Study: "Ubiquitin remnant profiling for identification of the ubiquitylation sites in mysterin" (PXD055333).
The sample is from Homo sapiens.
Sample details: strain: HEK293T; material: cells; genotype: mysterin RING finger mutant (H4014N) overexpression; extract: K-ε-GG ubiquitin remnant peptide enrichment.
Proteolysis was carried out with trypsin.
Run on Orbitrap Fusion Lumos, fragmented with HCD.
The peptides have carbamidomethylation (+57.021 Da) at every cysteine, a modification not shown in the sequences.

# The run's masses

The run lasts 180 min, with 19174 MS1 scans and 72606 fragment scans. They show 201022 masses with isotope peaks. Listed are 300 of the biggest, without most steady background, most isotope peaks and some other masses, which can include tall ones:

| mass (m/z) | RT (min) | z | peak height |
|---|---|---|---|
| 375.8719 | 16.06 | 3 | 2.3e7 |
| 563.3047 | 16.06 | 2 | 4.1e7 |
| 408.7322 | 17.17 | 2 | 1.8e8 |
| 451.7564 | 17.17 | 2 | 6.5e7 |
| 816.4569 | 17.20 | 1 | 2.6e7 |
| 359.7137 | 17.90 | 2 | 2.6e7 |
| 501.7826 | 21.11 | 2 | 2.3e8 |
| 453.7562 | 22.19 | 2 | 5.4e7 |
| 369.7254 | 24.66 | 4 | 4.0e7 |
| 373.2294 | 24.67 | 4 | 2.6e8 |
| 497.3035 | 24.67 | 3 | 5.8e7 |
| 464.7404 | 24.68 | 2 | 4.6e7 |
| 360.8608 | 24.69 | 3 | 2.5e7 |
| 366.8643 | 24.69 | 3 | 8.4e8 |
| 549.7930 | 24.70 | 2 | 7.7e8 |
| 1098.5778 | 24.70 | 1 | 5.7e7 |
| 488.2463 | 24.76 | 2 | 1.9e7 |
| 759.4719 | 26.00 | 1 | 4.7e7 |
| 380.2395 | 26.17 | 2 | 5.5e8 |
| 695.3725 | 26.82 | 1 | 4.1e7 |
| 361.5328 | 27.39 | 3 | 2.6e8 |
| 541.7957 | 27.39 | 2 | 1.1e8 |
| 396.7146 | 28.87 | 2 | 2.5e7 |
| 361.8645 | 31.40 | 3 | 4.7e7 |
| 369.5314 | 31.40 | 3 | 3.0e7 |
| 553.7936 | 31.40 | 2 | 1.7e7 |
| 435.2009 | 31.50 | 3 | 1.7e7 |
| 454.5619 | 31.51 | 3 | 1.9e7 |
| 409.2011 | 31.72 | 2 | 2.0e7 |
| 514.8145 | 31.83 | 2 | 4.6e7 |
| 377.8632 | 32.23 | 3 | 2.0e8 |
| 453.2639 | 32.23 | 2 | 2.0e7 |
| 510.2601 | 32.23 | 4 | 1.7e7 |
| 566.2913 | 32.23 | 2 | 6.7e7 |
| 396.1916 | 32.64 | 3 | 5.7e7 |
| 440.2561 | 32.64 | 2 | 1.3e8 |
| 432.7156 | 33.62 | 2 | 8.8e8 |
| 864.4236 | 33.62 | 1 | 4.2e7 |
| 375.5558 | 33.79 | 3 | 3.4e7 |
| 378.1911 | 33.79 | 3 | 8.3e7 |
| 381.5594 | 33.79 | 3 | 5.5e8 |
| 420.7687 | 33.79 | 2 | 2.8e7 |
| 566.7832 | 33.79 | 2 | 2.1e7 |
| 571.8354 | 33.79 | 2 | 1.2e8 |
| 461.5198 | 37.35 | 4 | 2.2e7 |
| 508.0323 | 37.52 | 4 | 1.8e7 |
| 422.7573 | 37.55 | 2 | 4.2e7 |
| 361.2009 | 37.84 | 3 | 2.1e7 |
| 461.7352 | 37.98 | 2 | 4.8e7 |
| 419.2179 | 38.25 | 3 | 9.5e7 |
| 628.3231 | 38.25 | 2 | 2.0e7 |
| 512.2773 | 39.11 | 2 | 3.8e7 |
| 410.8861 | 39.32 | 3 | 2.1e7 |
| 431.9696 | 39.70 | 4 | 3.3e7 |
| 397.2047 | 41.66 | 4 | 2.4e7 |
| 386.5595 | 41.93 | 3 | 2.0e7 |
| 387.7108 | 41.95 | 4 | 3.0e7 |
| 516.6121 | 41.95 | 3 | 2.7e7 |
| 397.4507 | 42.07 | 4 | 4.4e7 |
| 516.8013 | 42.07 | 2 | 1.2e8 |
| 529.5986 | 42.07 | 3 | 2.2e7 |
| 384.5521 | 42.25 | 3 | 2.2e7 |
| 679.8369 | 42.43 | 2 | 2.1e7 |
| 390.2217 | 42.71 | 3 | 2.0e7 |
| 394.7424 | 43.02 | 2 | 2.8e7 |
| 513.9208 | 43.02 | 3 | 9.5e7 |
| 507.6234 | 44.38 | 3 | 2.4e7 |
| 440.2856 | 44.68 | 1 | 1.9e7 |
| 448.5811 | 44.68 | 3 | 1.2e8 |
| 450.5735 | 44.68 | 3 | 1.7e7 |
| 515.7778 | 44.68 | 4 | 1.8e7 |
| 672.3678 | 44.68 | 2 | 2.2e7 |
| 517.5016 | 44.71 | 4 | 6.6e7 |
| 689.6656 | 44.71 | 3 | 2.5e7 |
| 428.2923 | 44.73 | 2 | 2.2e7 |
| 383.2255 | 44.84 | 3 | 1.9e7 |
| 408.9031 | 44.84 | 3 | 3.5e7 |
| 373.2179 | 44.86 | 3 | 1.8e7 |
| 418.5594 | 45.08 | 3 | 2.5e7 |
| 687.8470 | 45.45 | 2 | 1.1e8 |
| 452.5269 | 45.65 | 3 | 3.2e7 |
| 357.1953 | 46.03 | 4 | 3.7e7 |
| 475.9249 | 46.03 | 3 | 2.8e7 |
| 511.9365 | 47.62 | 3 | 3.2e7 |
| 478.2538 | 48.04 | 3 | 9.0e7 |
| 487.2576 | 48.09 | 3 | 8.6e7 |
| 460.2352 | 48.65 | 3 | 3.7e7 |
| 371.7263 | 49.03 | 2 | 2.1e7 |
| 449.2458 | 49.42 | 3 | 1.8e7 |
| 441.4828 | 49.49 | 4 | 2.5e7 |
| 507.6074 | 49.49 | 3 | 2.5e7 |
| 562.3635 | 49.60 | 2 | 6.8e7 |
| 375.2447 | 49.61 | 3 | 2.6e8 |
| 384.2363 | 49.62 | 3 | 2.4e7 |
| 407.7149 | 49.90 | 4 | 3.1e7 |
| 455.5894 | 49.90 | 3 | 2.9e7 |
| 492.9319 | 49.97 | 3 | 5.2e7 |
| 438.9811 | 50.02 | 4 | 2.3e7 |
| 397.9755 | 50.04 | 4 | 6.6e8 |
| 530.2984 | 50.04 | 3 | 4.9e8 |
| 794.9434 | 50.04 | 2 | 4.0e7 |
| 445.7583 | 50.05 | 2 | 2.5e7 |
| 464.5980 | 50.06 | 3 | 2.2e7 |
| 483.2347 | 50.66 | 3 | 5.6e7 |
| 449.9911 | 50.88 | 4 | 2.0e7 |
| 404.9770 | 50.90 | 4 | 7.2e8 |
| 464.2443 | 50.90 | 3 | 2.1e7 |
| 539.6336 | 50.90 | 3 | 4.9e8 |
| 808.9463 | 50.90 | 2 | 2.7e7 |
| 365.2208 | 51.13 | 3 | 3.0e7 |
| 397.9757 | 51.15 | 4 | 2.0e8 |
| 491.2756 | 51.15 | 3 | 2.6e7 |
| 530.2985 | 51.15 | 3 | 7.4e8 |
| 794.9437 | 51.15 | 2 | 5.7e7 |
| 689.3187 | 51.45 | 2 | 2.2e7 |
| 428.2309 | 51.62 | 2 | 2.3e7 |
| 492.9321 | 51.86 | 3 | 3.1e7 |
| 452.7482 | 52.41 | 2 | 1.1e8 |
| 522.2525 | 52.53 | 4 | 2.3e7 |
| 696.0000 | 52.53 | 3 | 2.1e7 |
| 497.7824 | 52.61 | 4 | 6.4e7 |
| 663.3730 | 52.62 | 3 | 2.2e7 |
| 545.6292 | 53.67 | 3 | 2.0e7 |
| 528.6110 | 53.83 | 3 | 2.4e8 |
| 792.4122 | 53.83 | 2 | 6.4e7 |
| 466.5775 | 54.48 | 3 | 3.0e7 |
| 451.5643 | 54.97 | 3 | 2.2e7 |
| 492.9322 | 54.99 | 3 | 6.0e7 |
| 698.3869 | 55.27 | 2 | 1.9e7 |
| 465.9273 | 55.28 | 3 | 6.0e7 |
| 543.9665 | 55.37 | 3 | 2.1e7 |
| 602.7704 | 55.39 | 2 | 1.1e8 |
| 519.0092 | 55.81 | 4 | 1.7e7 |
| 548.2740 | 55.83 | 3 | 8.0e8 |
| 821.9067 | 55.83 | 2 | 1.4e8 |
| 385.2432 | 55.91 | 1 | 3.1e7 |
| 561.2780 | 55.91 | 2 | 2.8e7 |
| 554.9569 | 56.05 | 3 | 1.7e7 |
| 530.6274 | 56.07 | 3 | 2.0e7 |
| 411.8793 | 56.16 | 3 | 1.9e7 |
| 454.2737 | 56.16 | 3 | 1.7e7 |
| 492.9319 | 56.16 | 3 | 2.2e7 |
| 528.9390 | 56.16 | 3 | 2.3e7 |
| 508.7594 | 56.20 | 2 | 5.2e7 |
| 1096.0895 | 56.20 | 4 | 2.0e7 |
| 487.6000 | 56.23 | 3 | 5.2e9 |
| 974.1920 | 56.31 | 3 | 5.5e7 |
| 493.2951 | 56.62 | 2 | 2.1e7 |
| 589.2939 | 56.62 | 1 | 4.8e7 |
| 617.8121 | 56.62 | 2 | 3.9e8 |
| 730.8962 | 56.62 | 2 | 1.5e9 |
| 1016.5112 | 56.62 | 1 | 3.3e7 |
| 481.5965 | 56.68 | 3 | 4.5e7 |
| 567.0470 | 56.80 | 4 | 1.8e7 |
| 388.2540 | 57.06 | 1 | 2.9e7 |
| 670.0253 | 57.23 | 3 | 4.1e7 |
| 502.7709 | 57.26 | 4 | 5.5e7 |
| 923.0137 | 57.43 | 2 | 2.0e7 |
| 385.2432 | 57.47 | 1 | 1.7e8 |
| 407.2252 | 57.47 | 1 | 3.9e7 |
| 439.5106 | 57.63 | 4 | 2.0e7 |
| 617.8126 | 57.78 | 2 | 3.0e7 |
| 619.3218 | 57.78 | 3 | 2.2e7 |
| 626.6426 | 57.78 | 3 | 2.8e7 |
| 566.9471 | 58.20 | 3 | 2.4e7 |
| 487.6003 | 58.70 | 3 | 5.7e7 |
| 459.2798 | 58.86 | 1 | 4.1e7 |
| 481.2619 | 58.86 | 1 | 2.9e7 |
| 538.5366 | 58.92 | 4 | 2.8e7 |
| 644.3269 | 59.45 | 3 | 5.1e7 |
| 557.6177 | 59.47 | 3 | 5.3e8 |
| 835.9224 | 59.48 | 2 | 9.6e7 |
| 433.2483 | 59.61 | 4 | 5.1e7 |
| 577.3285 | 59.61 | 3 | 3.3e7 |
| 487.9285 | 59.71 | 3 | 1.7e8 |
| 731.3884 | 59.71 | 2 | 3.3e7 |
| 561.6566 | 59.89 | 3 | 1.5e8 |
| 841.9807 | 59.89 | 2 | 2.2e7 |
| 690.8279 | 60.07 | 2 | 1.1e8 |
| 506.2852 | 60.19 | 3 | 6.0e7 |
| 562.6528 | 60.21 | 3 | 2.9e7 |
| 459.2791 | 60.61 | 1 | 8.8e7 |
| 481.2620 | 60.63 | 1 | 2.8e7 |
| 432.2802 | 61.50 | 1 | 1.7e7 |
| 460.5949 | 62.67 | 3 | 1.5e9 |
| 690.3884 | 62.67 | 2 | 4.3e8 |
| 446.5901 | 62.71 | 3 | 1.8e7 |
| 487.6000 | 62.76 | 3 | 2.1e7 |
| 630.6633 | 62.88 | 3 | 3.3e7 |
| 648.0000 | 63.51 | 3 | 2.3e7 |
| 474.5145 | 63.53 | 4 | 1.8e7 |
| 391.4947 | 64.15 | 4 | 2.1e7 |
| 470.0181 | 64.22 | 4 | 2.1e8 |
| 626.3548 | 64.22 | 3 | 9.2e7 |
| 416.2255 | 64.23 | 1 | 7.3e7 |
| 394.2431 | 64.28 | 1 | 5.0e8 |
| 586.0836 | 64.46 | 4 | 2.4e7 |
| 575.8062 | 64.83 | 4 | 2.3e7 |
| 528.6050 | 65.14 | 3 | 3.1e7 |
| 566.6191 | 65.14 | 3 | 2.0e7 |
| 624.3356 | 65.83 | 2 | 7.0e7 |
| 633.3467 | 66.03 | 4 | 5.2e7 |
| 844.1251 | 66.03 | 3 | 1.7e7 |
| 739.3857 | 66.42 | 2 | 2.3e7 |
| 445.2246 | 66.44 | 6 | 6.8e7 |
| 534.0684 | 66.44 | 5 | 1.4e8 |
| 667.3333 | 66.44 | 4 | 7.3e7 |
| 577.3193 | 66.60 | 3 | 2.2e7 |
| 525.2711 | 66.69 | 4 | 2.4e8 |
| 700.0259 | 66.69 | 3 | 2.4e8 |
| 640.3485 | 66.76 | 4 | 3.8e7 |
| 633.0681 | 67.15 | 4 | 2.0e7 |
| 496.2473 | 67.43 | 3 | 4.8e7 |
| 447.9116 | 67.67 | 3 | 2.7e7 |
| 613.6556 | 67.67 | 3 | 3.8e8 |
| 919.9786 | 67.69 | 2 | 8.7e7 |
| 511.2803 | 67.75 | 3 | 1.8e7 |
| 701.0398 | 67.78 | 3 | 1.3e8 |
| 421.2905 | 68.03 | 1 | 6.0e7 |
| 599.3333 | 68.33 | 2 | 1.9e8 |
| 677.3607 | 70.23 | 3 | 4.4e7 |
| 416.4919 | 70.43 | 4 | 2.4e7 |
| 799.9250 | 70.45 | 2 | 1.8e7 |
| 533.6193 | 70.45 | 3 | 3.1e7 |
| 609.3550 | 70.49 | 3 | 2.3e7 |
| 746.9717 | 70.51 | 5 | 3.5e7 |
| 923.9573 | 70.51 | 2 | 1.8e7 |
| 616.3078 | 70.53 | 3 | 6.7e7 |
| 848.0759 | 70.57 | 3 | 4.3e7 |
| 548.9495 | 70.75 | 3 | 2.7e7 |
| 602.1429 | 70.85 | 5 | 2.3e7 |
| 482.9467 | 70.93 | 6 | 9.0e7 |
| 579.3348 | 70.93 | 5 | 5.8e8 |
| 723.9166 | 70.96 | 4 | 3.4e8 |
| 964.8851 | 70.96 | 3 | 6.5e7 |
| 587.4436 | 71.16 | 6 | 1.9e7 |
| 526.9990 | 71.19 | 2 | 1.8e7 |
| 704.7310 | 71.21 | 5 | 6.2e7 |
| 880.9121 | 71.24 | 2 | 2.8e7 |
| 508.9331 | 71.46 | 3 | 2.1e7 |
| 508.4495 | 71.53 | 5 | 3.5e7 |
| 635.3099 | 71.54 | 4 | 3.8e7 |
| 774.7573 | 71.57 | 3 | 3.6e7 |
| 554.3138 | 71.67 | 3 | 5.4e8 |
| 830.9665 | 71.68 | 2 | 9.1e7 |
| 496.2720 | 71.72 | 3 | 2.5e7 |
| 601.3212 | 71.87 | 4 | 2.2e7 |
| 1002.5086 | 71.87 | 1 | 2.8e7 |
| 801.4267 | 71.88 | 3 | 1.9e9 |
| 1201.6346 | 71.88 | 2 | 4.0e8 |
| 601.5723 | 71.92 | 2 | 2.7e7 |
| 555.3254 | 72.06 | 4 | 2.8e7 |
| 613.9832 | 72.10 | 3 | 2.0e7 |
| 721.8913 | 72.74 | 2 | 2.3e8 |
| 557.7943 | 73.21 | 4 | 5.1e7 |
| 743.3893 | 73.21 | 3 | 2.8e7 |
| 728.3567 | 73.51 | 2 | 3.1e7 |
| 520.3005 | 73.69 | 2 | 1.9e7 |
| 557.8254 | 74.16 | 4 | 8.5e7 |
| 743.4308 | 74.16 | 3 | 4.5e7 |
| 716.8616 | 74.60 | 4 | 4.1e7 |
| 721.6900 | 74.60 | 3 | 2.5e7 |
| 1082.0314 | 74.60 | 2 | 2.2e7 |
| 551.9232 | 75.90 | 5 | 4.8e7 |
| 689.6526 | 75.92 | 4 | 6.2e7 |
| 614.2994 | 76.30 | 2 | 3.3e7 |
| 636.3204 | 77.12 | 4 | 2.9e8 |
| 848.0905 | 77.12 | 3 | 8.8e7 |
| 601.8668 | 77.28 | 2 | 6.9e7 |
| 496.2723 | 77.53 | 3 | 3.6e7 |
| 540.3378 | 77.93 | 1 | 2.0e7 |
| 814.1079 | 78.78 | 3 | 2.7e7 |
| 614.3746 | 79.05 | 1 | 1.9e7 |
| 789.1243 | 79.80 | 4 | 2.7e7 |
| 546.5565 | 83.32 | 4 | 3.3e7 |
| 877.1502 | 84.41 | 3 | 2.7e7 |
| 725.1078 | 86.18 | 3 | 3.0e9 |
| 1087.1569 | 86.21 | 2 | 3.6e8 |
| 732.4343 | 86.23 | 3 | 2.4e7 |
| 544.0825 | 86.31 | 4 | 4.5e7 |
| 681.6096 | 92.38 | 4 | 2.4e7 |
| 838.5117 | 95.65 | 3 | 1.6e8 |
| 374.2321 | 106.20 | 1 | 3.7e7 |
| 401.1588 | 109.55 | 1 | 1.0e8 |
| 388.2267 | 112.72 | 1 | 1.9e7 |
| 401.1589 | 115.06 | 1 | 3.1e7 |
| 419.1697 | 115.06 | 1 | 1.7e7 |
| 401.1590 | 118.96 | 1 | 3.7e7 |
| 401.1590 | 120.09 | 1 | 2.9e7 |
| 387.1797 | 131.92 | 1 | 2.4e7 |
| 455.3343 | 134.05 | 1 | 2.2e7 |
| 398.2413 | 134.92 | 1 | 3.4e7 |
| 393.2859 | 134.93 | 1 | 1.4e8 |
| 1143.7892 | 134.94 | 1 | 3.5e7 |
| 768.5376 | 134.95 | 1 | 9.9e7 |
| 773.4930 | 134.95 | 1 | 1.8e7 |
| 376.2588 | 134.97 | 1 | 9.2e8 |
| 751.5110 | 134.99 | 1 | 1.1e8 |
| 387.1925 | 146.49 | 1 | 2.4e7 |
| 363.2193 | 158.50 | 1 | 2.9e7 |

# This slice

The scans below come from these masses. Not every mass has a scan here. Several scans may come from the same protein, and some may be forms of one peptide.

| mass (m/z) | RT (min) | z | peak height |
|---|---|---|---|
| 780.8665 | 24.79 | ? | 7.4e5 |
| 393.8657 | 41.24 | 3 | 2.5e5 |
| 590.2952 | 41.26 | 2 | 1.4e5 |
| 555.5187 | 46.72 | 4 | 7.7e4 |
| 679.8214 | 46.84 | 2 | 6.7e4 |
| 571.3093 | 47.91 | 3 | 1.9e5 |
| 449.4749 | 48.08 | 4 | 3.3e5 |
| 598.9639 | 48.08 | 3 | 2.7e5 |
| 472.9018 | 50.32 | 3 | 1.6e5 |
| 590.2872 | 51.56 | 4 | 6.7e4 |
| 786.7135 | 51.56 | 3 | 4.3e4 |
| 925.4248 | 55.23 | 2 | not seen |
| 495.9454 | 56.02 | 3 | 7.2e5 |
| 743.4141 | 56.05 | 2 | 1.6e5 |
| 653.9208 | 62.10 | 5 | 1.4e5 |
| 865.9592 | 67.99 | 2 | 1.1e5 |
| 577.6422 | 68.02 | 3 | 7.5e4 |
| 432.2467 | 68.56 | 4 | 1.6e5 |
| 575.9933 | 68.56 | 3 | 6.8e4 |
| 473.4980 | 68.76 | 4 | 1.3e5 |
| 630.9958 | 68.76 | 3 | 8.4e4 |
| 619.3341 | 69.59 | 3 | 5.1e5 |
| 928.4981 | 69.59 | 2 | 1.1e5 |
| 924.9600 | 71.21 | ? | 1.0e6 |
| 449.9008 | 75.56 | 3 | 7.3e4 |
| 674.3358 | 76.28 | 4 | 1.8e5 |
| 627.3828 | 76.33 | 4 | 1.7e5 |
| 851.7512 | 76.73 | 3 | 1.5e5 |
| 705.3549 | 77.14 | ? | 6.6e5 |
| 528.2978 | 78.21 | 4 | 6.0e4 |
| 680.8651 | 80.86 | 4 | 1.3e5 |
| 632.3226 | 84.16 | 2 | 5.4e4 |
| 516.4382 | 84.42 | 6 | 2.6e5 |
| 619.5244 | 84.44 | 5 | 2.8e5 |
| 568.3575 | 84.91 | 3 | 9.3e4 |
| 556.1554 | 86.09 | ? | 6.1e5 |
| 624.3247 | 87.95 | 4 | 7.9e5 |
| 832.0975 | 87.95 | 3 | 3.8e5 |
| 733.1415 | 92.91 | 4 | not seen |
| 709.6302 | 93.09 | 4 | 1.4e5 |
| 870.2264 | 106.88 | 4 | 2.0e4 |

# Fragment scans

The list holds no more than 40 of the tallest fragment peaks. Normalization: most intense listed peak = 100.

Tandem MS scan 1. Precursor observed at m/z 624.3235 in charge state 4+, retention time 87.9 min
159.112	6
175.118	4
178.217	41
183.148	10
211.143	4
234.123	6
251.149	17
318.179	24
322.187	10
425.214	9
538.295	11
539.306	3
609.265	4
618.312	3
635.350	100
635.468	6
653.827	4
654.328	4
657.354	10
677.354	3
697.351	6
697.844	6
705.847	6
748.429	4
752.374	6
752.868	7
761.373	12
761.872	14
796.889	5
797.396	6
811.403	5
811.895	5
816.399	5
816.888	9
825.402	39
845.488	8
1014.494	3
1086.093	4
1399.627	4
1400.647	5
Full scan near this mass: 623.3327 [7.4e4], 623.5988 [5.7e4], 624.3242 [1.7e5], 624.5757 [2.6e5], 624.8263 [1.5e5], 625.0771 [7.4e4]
Peak annotations:
ion	m/z
y1	175.118
y3	425.214
y4	538.295
y5	635.350
y5++	318.179
y6	748.429
y7	845.488
b2	251.149
b3	322.187
b10++	653.827
b12++	761.373
b13++	796.889
b14++	825.402
b12-H2O++	752.374
b14-H2O++	816.399
b14-NH3++	816.888
int(PL-CO)	183.148
int(PL)	211.143
b10++ isotope	654.328
b12++ isotope	761.872
b13++ isotope	797.396
Rank 1: LHAWFSWLHQSQAGPLPLSYR
How sure: 99%
Source protein: Mannosyl-oligosaccharide glucosidase (MOGS, Q13724)

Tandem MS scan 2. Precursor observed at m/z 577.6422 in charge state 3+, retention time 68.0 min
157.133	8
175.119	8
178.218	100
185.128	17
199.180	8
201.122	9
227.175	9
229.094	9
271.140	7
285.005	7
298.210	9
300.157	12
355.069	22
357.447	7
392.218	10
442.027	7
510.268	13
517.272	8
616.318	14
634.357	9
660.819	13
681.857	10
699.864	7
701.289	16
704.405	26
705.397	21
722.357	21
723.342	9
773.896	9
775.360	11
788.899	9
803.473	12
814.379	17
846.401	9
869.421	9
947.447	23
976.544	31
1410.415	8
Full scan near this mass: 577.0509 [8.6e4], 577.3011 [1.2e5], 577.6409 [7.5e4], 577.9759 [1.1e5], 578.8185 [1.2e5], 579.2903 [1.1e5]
Peak annotations:
ion	m/z
y1	175.119
y4	517.272
y6	775.360
y7	846.401
y8	947.447
y10++	660.819
y12++	773.896
b2	185.128
b3	298.210
a2	157.133
Rank 1: LAILMK[GG]TAEENLDR
How sure: 99%
Source protein: Glycerol-3-phosphate dehydrogenase, mitochondrial (GPD2, P43304)

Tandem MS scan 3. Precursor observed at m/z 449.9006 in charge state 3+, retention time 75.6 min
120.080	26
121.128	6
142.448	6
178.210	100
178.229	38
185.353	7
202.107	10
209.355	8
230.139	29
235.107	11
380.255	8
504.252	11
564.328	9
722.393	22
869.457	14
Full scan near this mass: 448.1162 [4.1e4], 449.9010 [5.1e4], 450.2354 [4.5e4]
Peak annotations:
ion	m/z
y3	564.328
y5	722.393
y6	869.457
immonium F	120.080
Rank 1: MSFLFSAFK[GG]R
How sure: 90%
Source protein: Charged multivesicular body protein 7 (CHMP7, Q8WUX9)

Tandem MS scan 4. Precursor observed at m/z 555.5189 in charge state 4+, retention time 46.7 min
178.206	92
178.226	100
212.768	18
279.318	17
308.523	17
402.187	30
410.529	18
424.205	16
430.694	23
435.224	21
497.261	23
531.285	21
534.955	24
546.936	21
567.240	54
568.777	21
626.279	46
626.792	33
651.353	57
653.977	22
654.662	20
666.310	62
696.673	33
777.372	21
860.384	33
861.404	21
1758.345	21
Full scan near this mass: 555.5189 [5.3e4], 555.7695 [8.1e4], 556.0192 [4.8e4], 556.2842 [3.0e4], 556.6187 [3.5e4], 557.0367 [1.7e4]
Peak annotations:
ion	m/z
y4	567.240
y5	666.310
y6++	402.187
y7	860.384
y7++	430.694
y9++	568.777
y10++	626.279
y15+++	653.977
y16+++	696.673
b6++	435.224
b12++	777.372
Rank 1: MKHEK[GG]TVDIYGHVTCMR
How sure: 60%
Competing matches: MK[GG]HEKTVDIYGHVTCMR (confidence 40%)
The doubt is over which residue is modified.
Source protein: Receptor-type tyrosine-protein phosphatase F (PTPRF, P10586)

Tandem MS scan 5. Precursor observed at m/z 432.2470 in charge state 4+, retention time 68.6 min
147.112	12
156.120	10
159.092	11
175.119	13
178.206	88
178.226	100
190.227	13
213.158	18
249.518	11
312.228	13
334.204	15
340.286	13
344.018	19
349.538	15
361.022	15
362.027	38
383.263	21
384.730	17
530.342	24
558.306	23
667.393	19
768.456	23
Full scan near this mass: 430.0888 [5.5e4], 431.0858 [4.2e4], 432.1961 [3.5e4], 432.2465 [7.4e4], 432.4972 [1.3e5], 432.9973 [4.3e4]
Peak annotations:
ion	m/z
y1	175.119
y3	530.342
y4	667.393
y4++	334.204
y5	768.456
y5++	384.730
y8++	558.306
b2	213.158
b3	312.228
b4	383.263
Rank 1: LVVAVEEAFTHIK[GG]R
How sure: 99%
Source protein: Vang-like protein 2 (VANGL2, Q9ULK5)

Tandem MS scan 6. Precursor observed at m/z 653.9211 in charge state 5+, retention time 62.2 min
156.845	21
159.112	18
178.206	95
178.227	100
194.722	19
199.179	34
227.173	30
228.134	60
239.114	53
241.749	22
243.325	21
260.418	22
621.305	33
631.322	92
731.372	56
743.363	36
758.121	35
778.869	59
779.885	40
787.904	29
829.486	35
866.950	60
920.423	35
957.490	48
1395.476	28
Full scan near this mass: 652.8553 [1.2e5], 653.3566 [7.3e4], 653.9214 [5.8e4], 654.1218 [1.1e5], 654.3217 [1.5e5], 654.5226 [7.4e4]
Peak annotations:
ion	m/z
y5	631.322
y8	920.423
y11++	621.305
y14++	778.869
b2	239.114
Rank 1: THSPSSK[GG]DEQSIGLKDSLLAHSSDPVEMR
How sure: 35%
Competing matches: THSPSSKDEQSIGLK[GG]DSLLAHSSDPVEMR (confidence 25%)
The doubt is over which residue is modified.
Source protein: Receptor-type tyrosine-protein phosphatase F (PTPRF, P10586), if the peptide is right

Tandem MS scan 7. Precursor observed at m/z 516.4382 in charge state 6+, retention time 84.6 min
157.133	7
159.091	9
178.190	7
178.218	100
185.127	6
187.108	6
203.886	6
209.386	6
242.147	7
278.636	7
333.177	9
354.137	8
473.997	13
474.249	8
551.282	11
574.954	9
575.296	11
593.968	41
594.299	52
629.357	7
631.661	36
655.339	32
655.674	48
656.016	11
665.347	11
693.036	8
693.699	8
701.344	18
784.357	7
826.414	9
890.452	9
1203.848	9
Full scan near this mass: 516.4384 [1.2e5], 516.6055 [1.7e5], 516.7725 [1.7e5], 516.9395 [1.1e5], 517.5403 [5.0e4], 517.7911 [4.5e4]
Peak annotations:
ion	m/z
y6	665.347
y6++	333.177
y10++	551.282
y12++	701.344
y14++	826.414
y15+++	574.954
y16++	890.452
y16+++	593.968
y17+++	631.661
y18+++	655.339
y19+++	693.036
immonium W	159.091
y16+++ isotope	594.299
y18+++ isotope	655.674
Rank 1: GAVWLNVNYLALGALHHYGHLEGPHQAR
How sure: 90%
Source protein: Mannosyl-oligosaccharide glucosidase (MOGS, Q13724)

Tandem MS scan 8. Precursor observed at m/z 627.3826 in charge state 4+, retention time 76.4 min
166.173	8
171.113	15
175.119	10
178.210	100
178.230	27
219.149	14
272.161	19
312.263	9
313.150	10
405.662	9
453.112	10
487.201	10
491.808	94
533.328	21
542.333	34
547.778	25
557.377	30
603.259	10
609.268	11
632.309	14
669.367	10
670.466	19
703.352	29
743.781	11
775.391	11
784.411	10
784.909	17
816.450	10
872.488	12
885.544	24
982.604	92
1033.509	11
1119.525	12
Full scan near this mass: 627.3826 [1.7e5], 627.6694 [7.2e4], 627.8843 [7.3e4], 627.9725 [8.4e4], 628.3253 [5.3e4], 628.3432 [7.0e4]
Peak annotations: -
Rank 1: no peptide assigned

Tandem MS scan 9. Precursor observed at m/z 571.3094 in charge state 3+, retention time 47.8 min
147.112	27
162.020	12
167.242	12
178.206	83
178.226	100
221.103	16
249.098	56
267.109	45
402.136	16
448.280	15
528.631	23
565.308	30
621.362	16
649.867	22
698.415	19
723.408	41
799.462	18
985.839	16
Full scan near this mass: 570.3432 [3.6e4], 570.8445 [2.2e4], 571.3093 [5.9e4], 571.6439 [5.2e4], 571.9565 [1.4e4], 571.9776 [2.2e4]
Peak annotations:
ion	m/z
y1	147.112
y4	448.280
y6	698.415
y7	799.462
y10++	621.362
y11++	649.867
y12++	723.408
b2	267.109
b2-H2O	249.098
precursor-H2O+++	565.308
Rank 1: EHFGTVK[GG]THLTSLK
How sure: 99%
Source protein: Translin (TSN, Q15631)

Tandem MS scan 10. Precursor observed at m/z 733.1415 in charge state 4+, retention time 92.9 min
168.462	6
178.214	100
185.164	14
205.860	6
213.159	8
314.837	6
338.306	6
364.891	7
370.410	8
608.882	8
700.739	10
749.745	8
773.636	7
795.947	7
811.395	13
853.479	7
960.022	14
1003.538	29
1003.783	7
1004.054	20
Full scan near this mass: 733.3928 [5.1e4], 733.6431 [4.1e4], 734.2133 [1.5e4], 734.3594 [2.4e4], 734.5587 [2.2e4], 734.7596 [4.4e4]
Peak annotations:
ion	m/z
y15++	960.022
y16++	1003.538
b2	213.159
b8	811.395
a2	185.164
Rank 1: VLSGDPQNLSDVDAFNLLLEMKLK[GG]R
How sure: 30%
Competing matches: VLSGDPQNLSDVDAFNLLLEMK[GG]LKR (confidence 30%)
The doubt is over which residue is modified.
Source protein: TraB domain-containing protein (TRABD, Q9H4I3), if the peptide is right

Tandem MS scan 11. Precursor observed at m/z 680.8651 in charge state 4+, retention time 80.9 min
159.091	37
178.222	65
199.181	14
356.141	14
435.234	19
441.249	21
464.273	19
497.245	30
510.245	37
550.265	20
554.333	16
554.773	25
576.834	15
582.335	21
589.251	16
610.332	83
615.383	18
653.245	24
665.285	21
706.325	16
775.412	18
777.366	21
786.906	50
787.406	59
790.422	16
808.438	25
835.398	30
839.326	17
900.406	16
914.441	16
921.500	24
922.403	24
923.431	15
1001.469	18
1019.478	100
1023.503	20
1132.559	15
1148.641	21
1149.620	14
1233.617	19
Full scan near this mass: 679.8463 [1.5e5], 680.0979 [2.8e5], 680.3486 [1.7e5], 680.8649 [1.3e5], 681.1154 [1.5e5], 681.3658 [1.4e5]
Peak annotations:
ion	m/z
y3	435.234
y4	550.265
y5	665.285
y7	835.398
y9	1019.478
y9++	510.245
y10	1132.559
y11	1233.617
y13++	786.906
b5	497.245
b6	610.332
b8	808.438
b9	921.500
b11	1148.641
y9-H2O	1001.469
b8-H2O	790.422
a6	582.335
int(PK[GG]TL)	554.333
y13++ isotope	787.406
Rank 1: GRDPALPTLLNPK[GG]TLPSGLDDYPR
How sure: 99%
Source protein: Mannosyl-oligosaccharide glucosidase (MOGS, Q13724)

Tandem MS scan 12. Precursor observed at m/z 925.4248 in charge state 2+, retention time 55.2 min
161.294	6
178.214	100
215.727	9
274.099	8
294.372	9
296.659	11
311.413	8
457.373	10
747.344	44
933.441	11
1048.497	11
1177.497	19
Peak annotations:
ion	m/z
y6	747.344
y8	933.441
y10	1177.497
Rank 1: IAK[GG]DMEDSVPLDCSR
How sure: 60%
Source protein: Vang-like protein 2 (VANGL2, Q9ULK5), if the peptide is right

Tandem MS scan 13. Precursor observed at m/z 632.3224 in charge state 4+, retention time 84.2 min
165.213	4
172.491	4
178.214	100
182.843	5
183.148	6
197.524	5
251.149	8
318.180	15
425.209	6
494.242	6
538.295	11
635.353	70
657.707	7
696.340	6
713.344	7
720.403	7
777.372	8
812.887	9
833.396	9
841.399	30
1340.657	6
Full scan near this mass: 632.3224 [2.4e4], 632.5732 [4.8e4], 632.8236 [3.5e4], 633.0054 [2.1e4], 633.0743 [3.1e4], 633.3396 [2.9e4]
Peak annotations:
ion	m/z
y3	425.209
y4	538.295
y5	635.353
y5++	318.180
b2	251.149
b11++	713.344
b12++	777.372
b13++	812.887
b14++	841.399
Rank 1: LHAW[Dioxidation]FSWLHQSQAGPLPLSYR
How sure: 20%
Competing matches: LHAWFSW[Dioxidation]LHQSQAGPLPLSYR (confidence 20%)
The doubt is over which residue is modified.
Source protein: Mannosyl-oligosaccharide glucosidase (MOGS, Q13724), if the peptide is right

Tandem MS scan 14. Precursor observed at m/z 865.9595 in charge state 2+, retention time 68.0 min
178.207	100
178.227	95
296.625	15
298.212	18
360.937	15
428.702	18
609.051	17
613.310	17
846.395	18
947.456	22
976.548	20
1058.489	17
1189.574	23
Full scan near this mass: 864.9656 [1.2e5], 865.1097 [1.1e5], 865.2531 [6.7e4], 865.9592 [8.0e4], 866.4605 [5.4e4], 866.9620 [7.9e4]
The same neutral mass as scan 2, in a different charge state and at about the same time. Shared peaks include scan 2's b3, y7 and y8.
Peak annotations:
ion	m/z
y7	846.395
y8	947.456
y9	1189.574
b3	298.212
Rank 1: LAILMK[GG]TAEENLDR
How sure: 90%
Source protein: Glycerol-3-phosphate dehydrogenase, mitochondrial (GPD2, P43304)

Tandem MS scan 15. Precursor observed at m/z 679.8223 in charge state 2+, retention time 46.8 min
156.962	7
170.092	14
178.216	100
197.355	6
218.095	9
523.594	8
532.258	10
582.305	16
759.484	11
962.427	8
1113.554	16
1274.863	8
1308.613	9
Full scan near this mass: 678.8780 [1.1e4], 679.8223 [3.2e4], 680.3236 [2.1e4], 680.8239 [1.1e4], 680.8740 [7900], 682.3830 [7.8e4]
Peak annotations:
ion	m/z
y5	532.258
y9	1113.554
a2	218.095
Rank 1: NMPNK[GG]QPESSL
How sure: 60%
Source protein: Proton-coupled zinc antiporter SLC30A1 (SLC30A1, Q9Y6M5), if the peptide is right

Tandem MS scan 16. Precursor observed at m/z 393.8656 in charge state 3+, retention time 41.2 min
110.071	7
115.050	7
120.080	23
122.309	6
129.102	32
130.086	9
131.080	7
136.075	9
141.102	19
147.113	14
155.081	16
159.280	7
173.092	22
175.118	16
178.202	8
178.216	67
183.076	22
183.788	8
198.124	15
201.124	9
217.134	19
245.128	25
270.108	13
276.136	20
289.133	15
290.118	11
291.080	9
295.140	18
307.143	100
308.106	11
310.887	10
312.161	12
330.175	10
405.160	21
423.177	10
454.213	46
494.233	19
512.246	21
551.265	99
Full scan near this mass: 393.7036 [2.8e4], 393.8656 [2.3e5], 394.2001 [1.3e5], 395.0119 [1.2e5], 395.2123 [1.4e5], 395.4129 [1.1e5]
Peak annotations:
ion	m/z
y1	147.113
y2	307.143
y3	454.213
y4	551.265
y4++	276.136
y1-H2O	129.102
y1-NH3	130.086
y2-H2O	289.133
y2-NH3	290.118
b2-H2O	183.076
b3-H2O	270.108
b4-H2O	512.246
a2	173.092
int(PF-CO)	217.134
int(PF)	245.128
int(FC)	308.106
int(SK[GG])	330.175
int(PFC)	405.160
immonium F	120.080
Rank 1: EASK[GG]VPFCK
How sure: 98%
Source protein: TraB domain-containing protein (TRABD, Q9H4I3)

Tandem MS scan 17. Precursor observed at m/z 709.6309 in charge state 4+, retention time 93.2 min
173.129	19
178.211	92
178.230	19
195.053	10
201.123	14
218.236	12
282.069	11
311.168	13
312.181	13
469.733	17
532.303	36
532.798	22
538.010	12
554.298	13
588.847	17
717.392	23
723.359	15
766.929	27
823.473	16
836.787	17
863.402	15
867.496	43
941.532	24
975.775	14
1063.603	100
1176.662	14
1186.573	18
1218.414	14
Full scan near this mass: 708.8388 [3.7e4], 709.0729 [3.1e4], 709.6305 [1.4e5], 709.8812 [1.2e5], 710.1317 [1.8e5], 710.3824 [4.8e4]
Peak annotations:
ion	m/z
y2	312.181
y4	554.298
y8	1063.603
y8++	532.303
y9	1176.662
y9++	588.847
y11++	717.392
y12++	766.929
y13++	823.473
b2	201.123
b3-H2O	311.168
b7-H2O	723.359
a2	173.129
Rank 1: ISQPSDINTFSLVEQLPGK[GG]LLEHR
How sure: 90%
Source protein: Phosphatidylinositol 4-phosphate 3-kinase C2 domain-containing subunit beta (PIK3C2B, O00750)

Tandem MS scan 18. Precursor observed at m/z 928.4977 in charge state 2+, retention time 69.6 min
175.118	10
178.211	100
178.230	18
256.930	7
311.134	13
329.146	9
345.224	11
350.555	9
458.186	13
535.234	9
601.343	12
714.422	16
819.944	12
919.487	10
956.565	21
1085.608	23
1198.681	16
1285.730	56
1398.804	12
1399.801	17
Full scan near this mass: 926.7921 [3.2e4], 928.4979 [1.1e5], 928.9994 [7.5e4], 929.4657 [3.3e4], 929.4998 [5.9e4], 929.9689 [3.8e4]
Peak annotations:
ion	m/z
y1	175.118
y3	345.224
y5	601.343
y6	714.422
y7	956.565
y8	1085.608
y9	1198.681
y10	1285.730
y11	1398.804
b3	329.146
b4	458.186
y13-NH3++	819.944
b3-H2O	311.134
precursor-H2O++	919.487
y11 isotope	1399.801
Rank 1: EAQELSLEK[GG]LQQAVR
How sure: 99%
Source protein: TraB domain-containing protein (TRABD, Q9H4I3)

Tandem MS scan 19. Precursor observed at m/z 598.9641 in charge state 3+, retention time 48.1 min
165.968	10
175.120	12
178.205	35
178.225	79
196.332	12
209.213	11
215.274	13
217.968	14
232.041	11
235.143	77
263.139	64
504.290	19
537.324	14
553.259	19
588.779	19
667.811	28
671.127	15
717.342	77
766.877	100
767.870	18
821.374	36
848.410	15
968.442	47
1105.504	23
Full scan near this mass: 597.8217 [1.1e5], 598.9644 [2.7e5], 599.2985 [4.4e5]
Peak annotations:
ion	m/z
y1	175.120
y3	504.290
y6	821.374
y7	968.442
y8	1105.504
y8++	553.259
y11++	667.811
y12++	717.342
y13++	766.877
y14++	848.410
b2	263.139
a2	235.143
Rank 1: VYVVGTAHFSDDSK[GG]R
How sure: 99%
Source protein: TraB domain-containing protein (TRABD, Q9H4I3)

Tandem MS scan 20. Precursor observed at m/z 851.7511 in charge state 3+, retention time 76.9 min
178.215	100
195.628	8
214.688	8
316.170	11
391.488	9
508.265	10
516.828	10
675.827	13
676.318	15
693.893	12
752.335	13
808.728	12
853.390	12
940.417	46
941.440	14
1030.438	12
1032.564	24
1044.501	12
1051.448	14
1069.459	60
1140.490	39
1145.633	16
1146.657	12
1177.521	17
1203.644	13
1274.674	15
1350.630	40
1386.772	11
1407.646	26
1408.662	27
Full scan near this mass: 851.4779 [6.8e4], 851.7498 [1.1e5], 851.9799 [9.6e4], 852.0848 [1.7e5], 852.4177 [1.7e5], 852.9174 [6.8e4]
Peak annotations:
ion	m/z
y3	508.265
y5	752.335
y6	853.390
y7	940.417
y8	1069.459
y9	1140.490
y11	1350.630
y11++	675.827
y12	1407.646
y8-H2O	1051.448
Rank 1: QQK[GG]AYIATQGPLAESTEDFWR
How sure: 90%
Source protein: Receptor-type tyrosine-protein phosphatase F (PTPRF, P10586)

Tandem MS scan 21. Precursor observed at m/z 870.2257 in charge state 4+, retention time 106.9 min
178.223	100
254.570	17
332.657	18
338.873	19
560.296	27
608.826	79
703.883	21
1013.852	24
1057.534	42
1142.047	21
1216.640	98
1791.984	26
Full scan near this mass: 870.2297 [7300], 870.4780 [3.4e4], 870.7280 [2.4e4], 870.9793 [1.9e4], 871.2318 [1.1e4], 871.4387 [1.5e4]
Peak annotations:
ion	m/z
y9++	560.296
y10	1216.640
y10++	608.826
b9	1057.534
Rank 1: LTEVKDELEPLLELVEQGIIPPGK[GG]GSQYLR
How sure: 60%
Source protein: Something about silencing protein 10 (UTP3, Q9NQZ2), if the peptide is right

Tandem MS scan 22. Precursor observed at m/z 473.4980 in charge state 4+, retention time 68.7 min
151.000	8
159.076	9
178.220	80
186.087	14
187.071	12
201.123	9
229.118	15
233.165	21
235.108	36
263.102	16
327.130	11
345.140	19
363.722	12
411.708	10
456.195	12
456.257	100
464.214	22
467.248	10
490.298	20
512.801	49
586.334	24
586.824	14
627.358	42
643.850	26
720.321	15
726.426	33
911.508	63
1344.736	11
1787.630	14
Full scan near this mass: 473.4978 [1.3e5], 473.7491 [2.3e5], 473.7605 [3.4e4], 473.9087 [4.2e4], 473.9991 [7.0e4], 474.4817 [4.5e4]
Peak annotations:
ion	m/z
y3	490.298
y4	627.358
y5	726.426
y5++	363.722
y7	911.508
y7++	456.257
y8++	512.801
y9++	586.334
y10++	643.850
b2	159.076
b4	345.140
b7	720.321
b4-H2O	327.130
int(GQ)	186.087
int(GE)	187.071
int(ID-CO)	201.123
int(ID)	229.118
int(DF-CO)	235.108
int(DF)	263.102
Rank 1: TGEGFIDFIGQVHK[GG]TK
How sure: 99%
Source protein: Receptor-type tyrosine-protein phosphatase F (PTPRF, P10586)

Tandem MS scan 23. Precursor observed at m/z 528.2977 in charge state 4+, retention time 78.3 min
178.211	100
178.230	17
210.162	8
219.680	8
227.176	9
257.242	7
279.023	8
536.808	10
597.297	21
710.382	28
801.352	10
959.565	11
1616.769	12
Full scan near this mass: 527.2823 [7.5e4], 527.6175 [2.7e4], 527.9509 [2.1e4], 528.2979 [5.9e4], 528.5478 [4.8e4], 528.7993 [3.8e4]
Peak annotations:
ion	m/z
b5	597.297
b6	710.382
Rank 1: RPVEDLILQMK[GG]ALNVEK
How sure: 50%
Competing matches: RPVEDLILQMKALNVEK[GG] (confidence 10%)
The doubt is over which residue is modified.
Source protein: Probable ATP-dependent RNA helicase DHX37 (DHX37, Q8IY37), if the peptide is right

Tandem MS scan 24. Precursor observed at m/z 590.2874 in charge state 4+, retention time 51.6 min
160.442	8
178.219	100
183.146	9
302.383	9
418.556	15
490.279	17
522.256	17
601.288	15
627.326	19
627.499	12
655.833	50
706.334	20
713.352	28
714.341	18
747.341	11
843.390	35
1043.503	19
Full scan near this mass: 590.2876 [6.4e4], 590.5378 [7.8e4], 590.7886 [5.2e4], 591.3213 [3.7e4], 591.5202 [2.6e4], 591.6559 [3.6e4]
Peak annotations:
ion	m/z
y7	706.334
y8	843.390
y10	1043.503
y10++	522.256
y12++	627.326
y12+++	418.556
y13++	655.833
y14++	713.352
b4	601.288
Rank 1: TK[GG]EQFGQDGPITVHCSAGVGR
How sure: 90%
Source protein: Receptor-type tyrosine-protein phosphatase F (PTPRF, P10586)

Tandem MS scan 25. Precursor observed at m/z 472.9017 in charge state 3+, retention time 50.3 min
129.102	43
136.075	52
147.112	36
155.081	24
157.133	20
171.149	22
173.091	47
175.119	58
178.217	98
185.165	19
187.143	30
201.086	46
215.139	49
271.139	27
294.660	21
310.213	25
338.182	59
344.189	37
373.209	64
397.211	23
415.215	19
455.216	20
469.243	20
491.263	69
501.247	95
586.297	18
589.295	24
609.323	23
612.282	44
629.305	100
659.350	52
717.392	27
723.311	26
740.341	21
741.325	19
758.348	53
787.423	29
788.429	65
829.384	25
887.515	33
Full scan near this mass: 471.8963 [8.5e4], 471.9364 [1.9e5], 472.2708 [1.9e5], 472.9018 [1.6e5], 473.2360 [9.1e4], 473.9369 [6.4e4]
Peak annotations:
ion	m/z
y1	175.119
y2	338.182
y3	501.247
y4	629.305
y5	758.348
y6	829.384
b2	344.189
b3	491.263
b4++	294.660
b5	659.350
y4-NH3	612.282
y5-H2O	740.341
y5-NH3	741.325
int(AE-CO)	173.091
int(AE)	201.086
immonium Y	136.075
Rank 1: TK[GG]FPAEQYYR
How sure: 99%
Source protein: Translin (TSN, Q15631)

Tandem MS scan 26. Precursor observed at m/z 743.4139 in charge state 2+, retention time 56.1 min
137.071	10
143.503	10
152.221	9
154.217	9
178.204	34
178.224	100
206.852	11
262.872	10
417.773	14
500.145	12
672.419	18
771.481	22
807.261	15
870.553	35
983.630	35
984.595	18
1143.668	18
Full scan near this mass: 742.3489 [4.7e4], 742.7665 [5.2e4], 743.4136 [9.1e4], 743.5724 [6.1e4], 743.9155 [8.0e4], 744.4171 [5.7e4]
Peak annotations:
ion	m/z
y5	672.419
y6	771.481
y7	870.553
y8	983.630
y9	1143.668
Rank 1: SPSACLVVGK[GG]VVR
How sure: 90%
Source protein: DNA-directed RNA polymerase I subunit RPA1 (POLR1A, O95602)

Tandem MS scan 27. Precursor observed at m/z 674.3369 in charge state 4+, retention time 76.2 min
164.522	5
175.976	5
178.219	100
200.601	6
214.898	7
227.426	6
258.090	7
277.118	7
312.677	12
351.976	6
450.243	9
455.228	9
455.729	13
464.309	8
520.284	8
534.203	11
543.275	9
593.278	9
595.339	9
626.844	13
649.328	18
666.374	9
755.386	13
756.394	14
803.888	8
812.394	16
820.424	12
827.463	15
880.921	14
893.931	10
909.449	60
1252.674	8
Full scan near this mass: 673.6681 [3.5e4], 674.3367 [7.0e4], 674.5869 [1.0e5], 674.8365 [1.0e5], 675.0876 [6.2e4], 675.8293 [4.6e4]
Peak annotations:
ion	m/z
y4	520.284
y5	649.328
y6	812.394
y7	909.449
y7++	455.228
y9++	593.278
b5	595.339
b6	666.374
b11	1252.674
b11++	626.844
b13++	755.386
int(PCFE)	534.203
Rank 1: RPPLMASGK[GG]SLPCFEPYEFTPR
How sure: 90%
Source protein: DNA-directed RNA polymerase I subunit RPA1 (POLR1A, O95602)

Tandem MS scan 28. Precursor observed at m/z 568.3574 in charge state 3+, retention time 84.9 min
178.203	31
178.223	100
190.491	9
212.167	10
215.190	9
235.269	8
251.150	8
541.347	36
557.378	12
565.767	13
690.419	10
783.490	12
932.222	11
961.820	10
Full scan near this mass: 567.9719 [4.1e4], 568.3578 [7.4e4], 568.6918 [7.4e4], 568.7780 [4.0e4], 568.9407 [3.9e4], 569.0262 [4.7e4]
Peak annotations:
ion	m/z
y5	541.347
y6	783.490
y12++	690.419
Rank 1: LPLSPSLLVK[GG]GIVPR
How sure: 60%
Source protein: Phosphatidylinositol 4-phosphate 3-kinase C2 domain-containing subunit beta (PIK3C2B, O00750), if the peptide is right

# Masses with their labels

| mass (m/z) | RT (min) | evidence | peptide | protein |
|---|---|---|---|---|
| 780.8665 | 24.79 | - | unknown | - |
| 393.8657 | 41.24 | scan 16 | EASK[GG]VPFCK | TRABD |
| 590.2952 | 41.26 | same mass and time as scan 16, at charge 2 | EASK[GG]VPFCK | TRABD |
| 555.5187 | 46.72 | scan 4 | MKHEK[GG]TVDIYGHVTCMR (site uncertain) | PTPRF |
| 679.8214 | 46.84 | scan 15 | NMPNK[GG]QPESSL (uncertain) | SLC30A1, if the peptide is right |
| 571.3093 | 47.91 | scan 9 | EHFGTVK[GG]THLTSLK | TSN |
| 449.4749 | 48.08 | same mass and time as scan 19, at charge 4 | VYVVGTAHFSDDSK[GG]R | TRABD |
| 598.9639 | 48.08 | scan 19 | VYVVGTAHFSDDSK[GG]R | TRABD |
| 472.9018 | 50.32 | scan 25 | TK[GG]FPAEQYYR | TSN |
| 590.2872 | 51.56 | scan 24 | TK[GG]EQFGQDGPITVHCSAGVGR | PTPRF |
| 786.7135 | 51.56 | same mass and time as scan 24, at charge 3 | TK[GG]EQFGQDGPITVHCSAGVGR | PTPRF |
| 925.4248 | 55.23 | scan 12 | IAK[GG]DMEDSVPLDCSR (uncertain) | VANGL2, if the peptide is right |
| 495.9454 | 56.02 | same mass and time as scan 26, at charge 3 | SPSACLVVGK[GG]VVR | POLR1A |
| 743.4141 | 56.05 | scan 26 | SPSACLVVGK[GG]VVR | POLR1A |
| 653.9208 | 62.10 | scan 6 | THSPSSK[GG]DEQSIGLKDSLLAHSSDPVEMR (only a guess) | PTPRF, if the peptide is right |
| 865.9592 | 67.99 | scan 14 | LAILMK[GG]TAEENLDR | GPD2 |
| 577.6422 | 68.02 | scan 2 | LAILMK[GG]TAEENLDR | GPD2 |
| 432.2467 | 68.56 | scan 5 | LVVAVEEAFTHIK[GG]R | VANGL2 |
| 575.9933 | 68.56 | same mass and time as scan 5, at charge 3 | LVVAVEEAFTHIK[GG]R | VANGL2 |
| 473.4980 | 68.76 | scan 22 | TGEGFIDFIGQVHK[GG]TK | PTPRF |
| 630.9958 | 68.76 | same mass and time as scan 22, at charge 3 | TGEGFIDFIGQVHK[GG]TK | PTPRF |
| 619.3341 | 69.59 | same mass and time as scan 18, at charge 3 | EAQELSLEK[GG]LQQAVR | TRABD |
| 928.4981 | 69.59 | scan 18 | EAQELSLEK[GG]LQQAVR | TRABD |
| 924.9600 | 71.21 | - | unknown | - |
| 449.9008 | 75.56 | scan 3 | MSFLFSAFK[GG]R | CHMP7 |
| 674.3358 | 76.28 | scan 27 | RPPLMASGK[GG]SLPCFEPYEFTPR | POLR1A |
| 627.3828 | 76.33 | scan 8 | unknown | - |
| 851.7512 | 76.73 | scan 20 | QQK[GG]AYIATQGPLAESTEDFWR | PTPRF |
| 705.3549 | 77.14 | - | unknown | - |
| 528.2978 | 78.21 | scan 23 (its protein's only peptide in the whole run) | RPVEDLILQMK[GG]ALNVEK (uncertain) | DHX37, if the peptide is right (rests on one peptide) |
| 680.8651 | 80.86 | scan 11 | GRDPALPTLLNPK[GG]TLPSGLDDYPR | MOGS |
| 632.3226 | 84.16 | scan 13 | LHAW[Dioxidation]FSWLHQSQAGPLPLSYR (only a guess) | MOGS, if the peptide is right |
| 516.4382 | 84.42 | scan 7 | GAVWLNVNYLALGALHHYGHLEGPHQAR | MOGS |
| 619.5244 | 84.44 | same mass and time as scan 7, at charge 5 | GAVWLNVNYLALGALHHYGHLEGPHQAR | MOGS |
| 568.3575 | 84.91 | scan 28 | LPLSPSLLVK[GG]GIVPR (uncertain) | PIK3C2B, if the peptide is right |
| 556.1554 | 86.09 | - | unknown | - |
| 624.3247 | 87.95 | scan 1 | LHAWFSWLHQSQAGPLPLSYR | MOGS |
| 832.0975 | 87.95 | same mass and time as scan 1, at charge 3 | LHAWFSWLHQSQAGPLPLSYR | MOGS |
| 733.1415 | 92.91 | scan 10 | VLSGDPQNLSDVDAFNLLLEMKLK[GG]R (only a guess) | TRABD, if the peptide is right |
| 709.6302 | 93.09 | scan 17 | ISQPSDINTFSLVEQLPGK[GG]LLEHR | PIK3C2B |
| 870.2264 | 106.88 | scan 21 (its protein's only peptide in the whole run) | LTEVKDELEPLLELVEQGIIPPGK[GG]GSQYLR (uncertain) | UTP3, if the peptide is right (rests on one peptide) |

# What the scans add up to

- Scans 1, 7 and 11: 3 peptides of Mannosyl-oligosaccharide glucosidase (MOGS, Q13724). These scans cover residues 541-561, 564-587 and 752-779 of its 837 residues. Scan 13 may belong here too.
- Scans 4, 20, 22 and 24: 4 peptides of Receptor-type tyrosine-protein phosphatase F (PTPRF, P10586). These scans cover residues 1568-1584, 1705-1725 and 1811-1845 of its 1907 residues. Scan 6 may belong here too.
- Scans 9 and 25: 2 peptides of Translin (TSN, Q15631). These scans cover residues 63-86 of its 228 residues.
- Scans 16, 18 and 19: 3 peptides of TraB domain-containing protein (TRABD, Q9H4I3). These scans cover residues 75-89, 125-139 and 177-185 of its 376 residues. Scan 10 may belong here too.
- Scans 26 and 27: 2 peptides of DNA-directed RNA polymerase I subunit RPA1 (POLR1A, O95602). These scans cover residues 925-946 and 1695-1707 of its 1720 residues.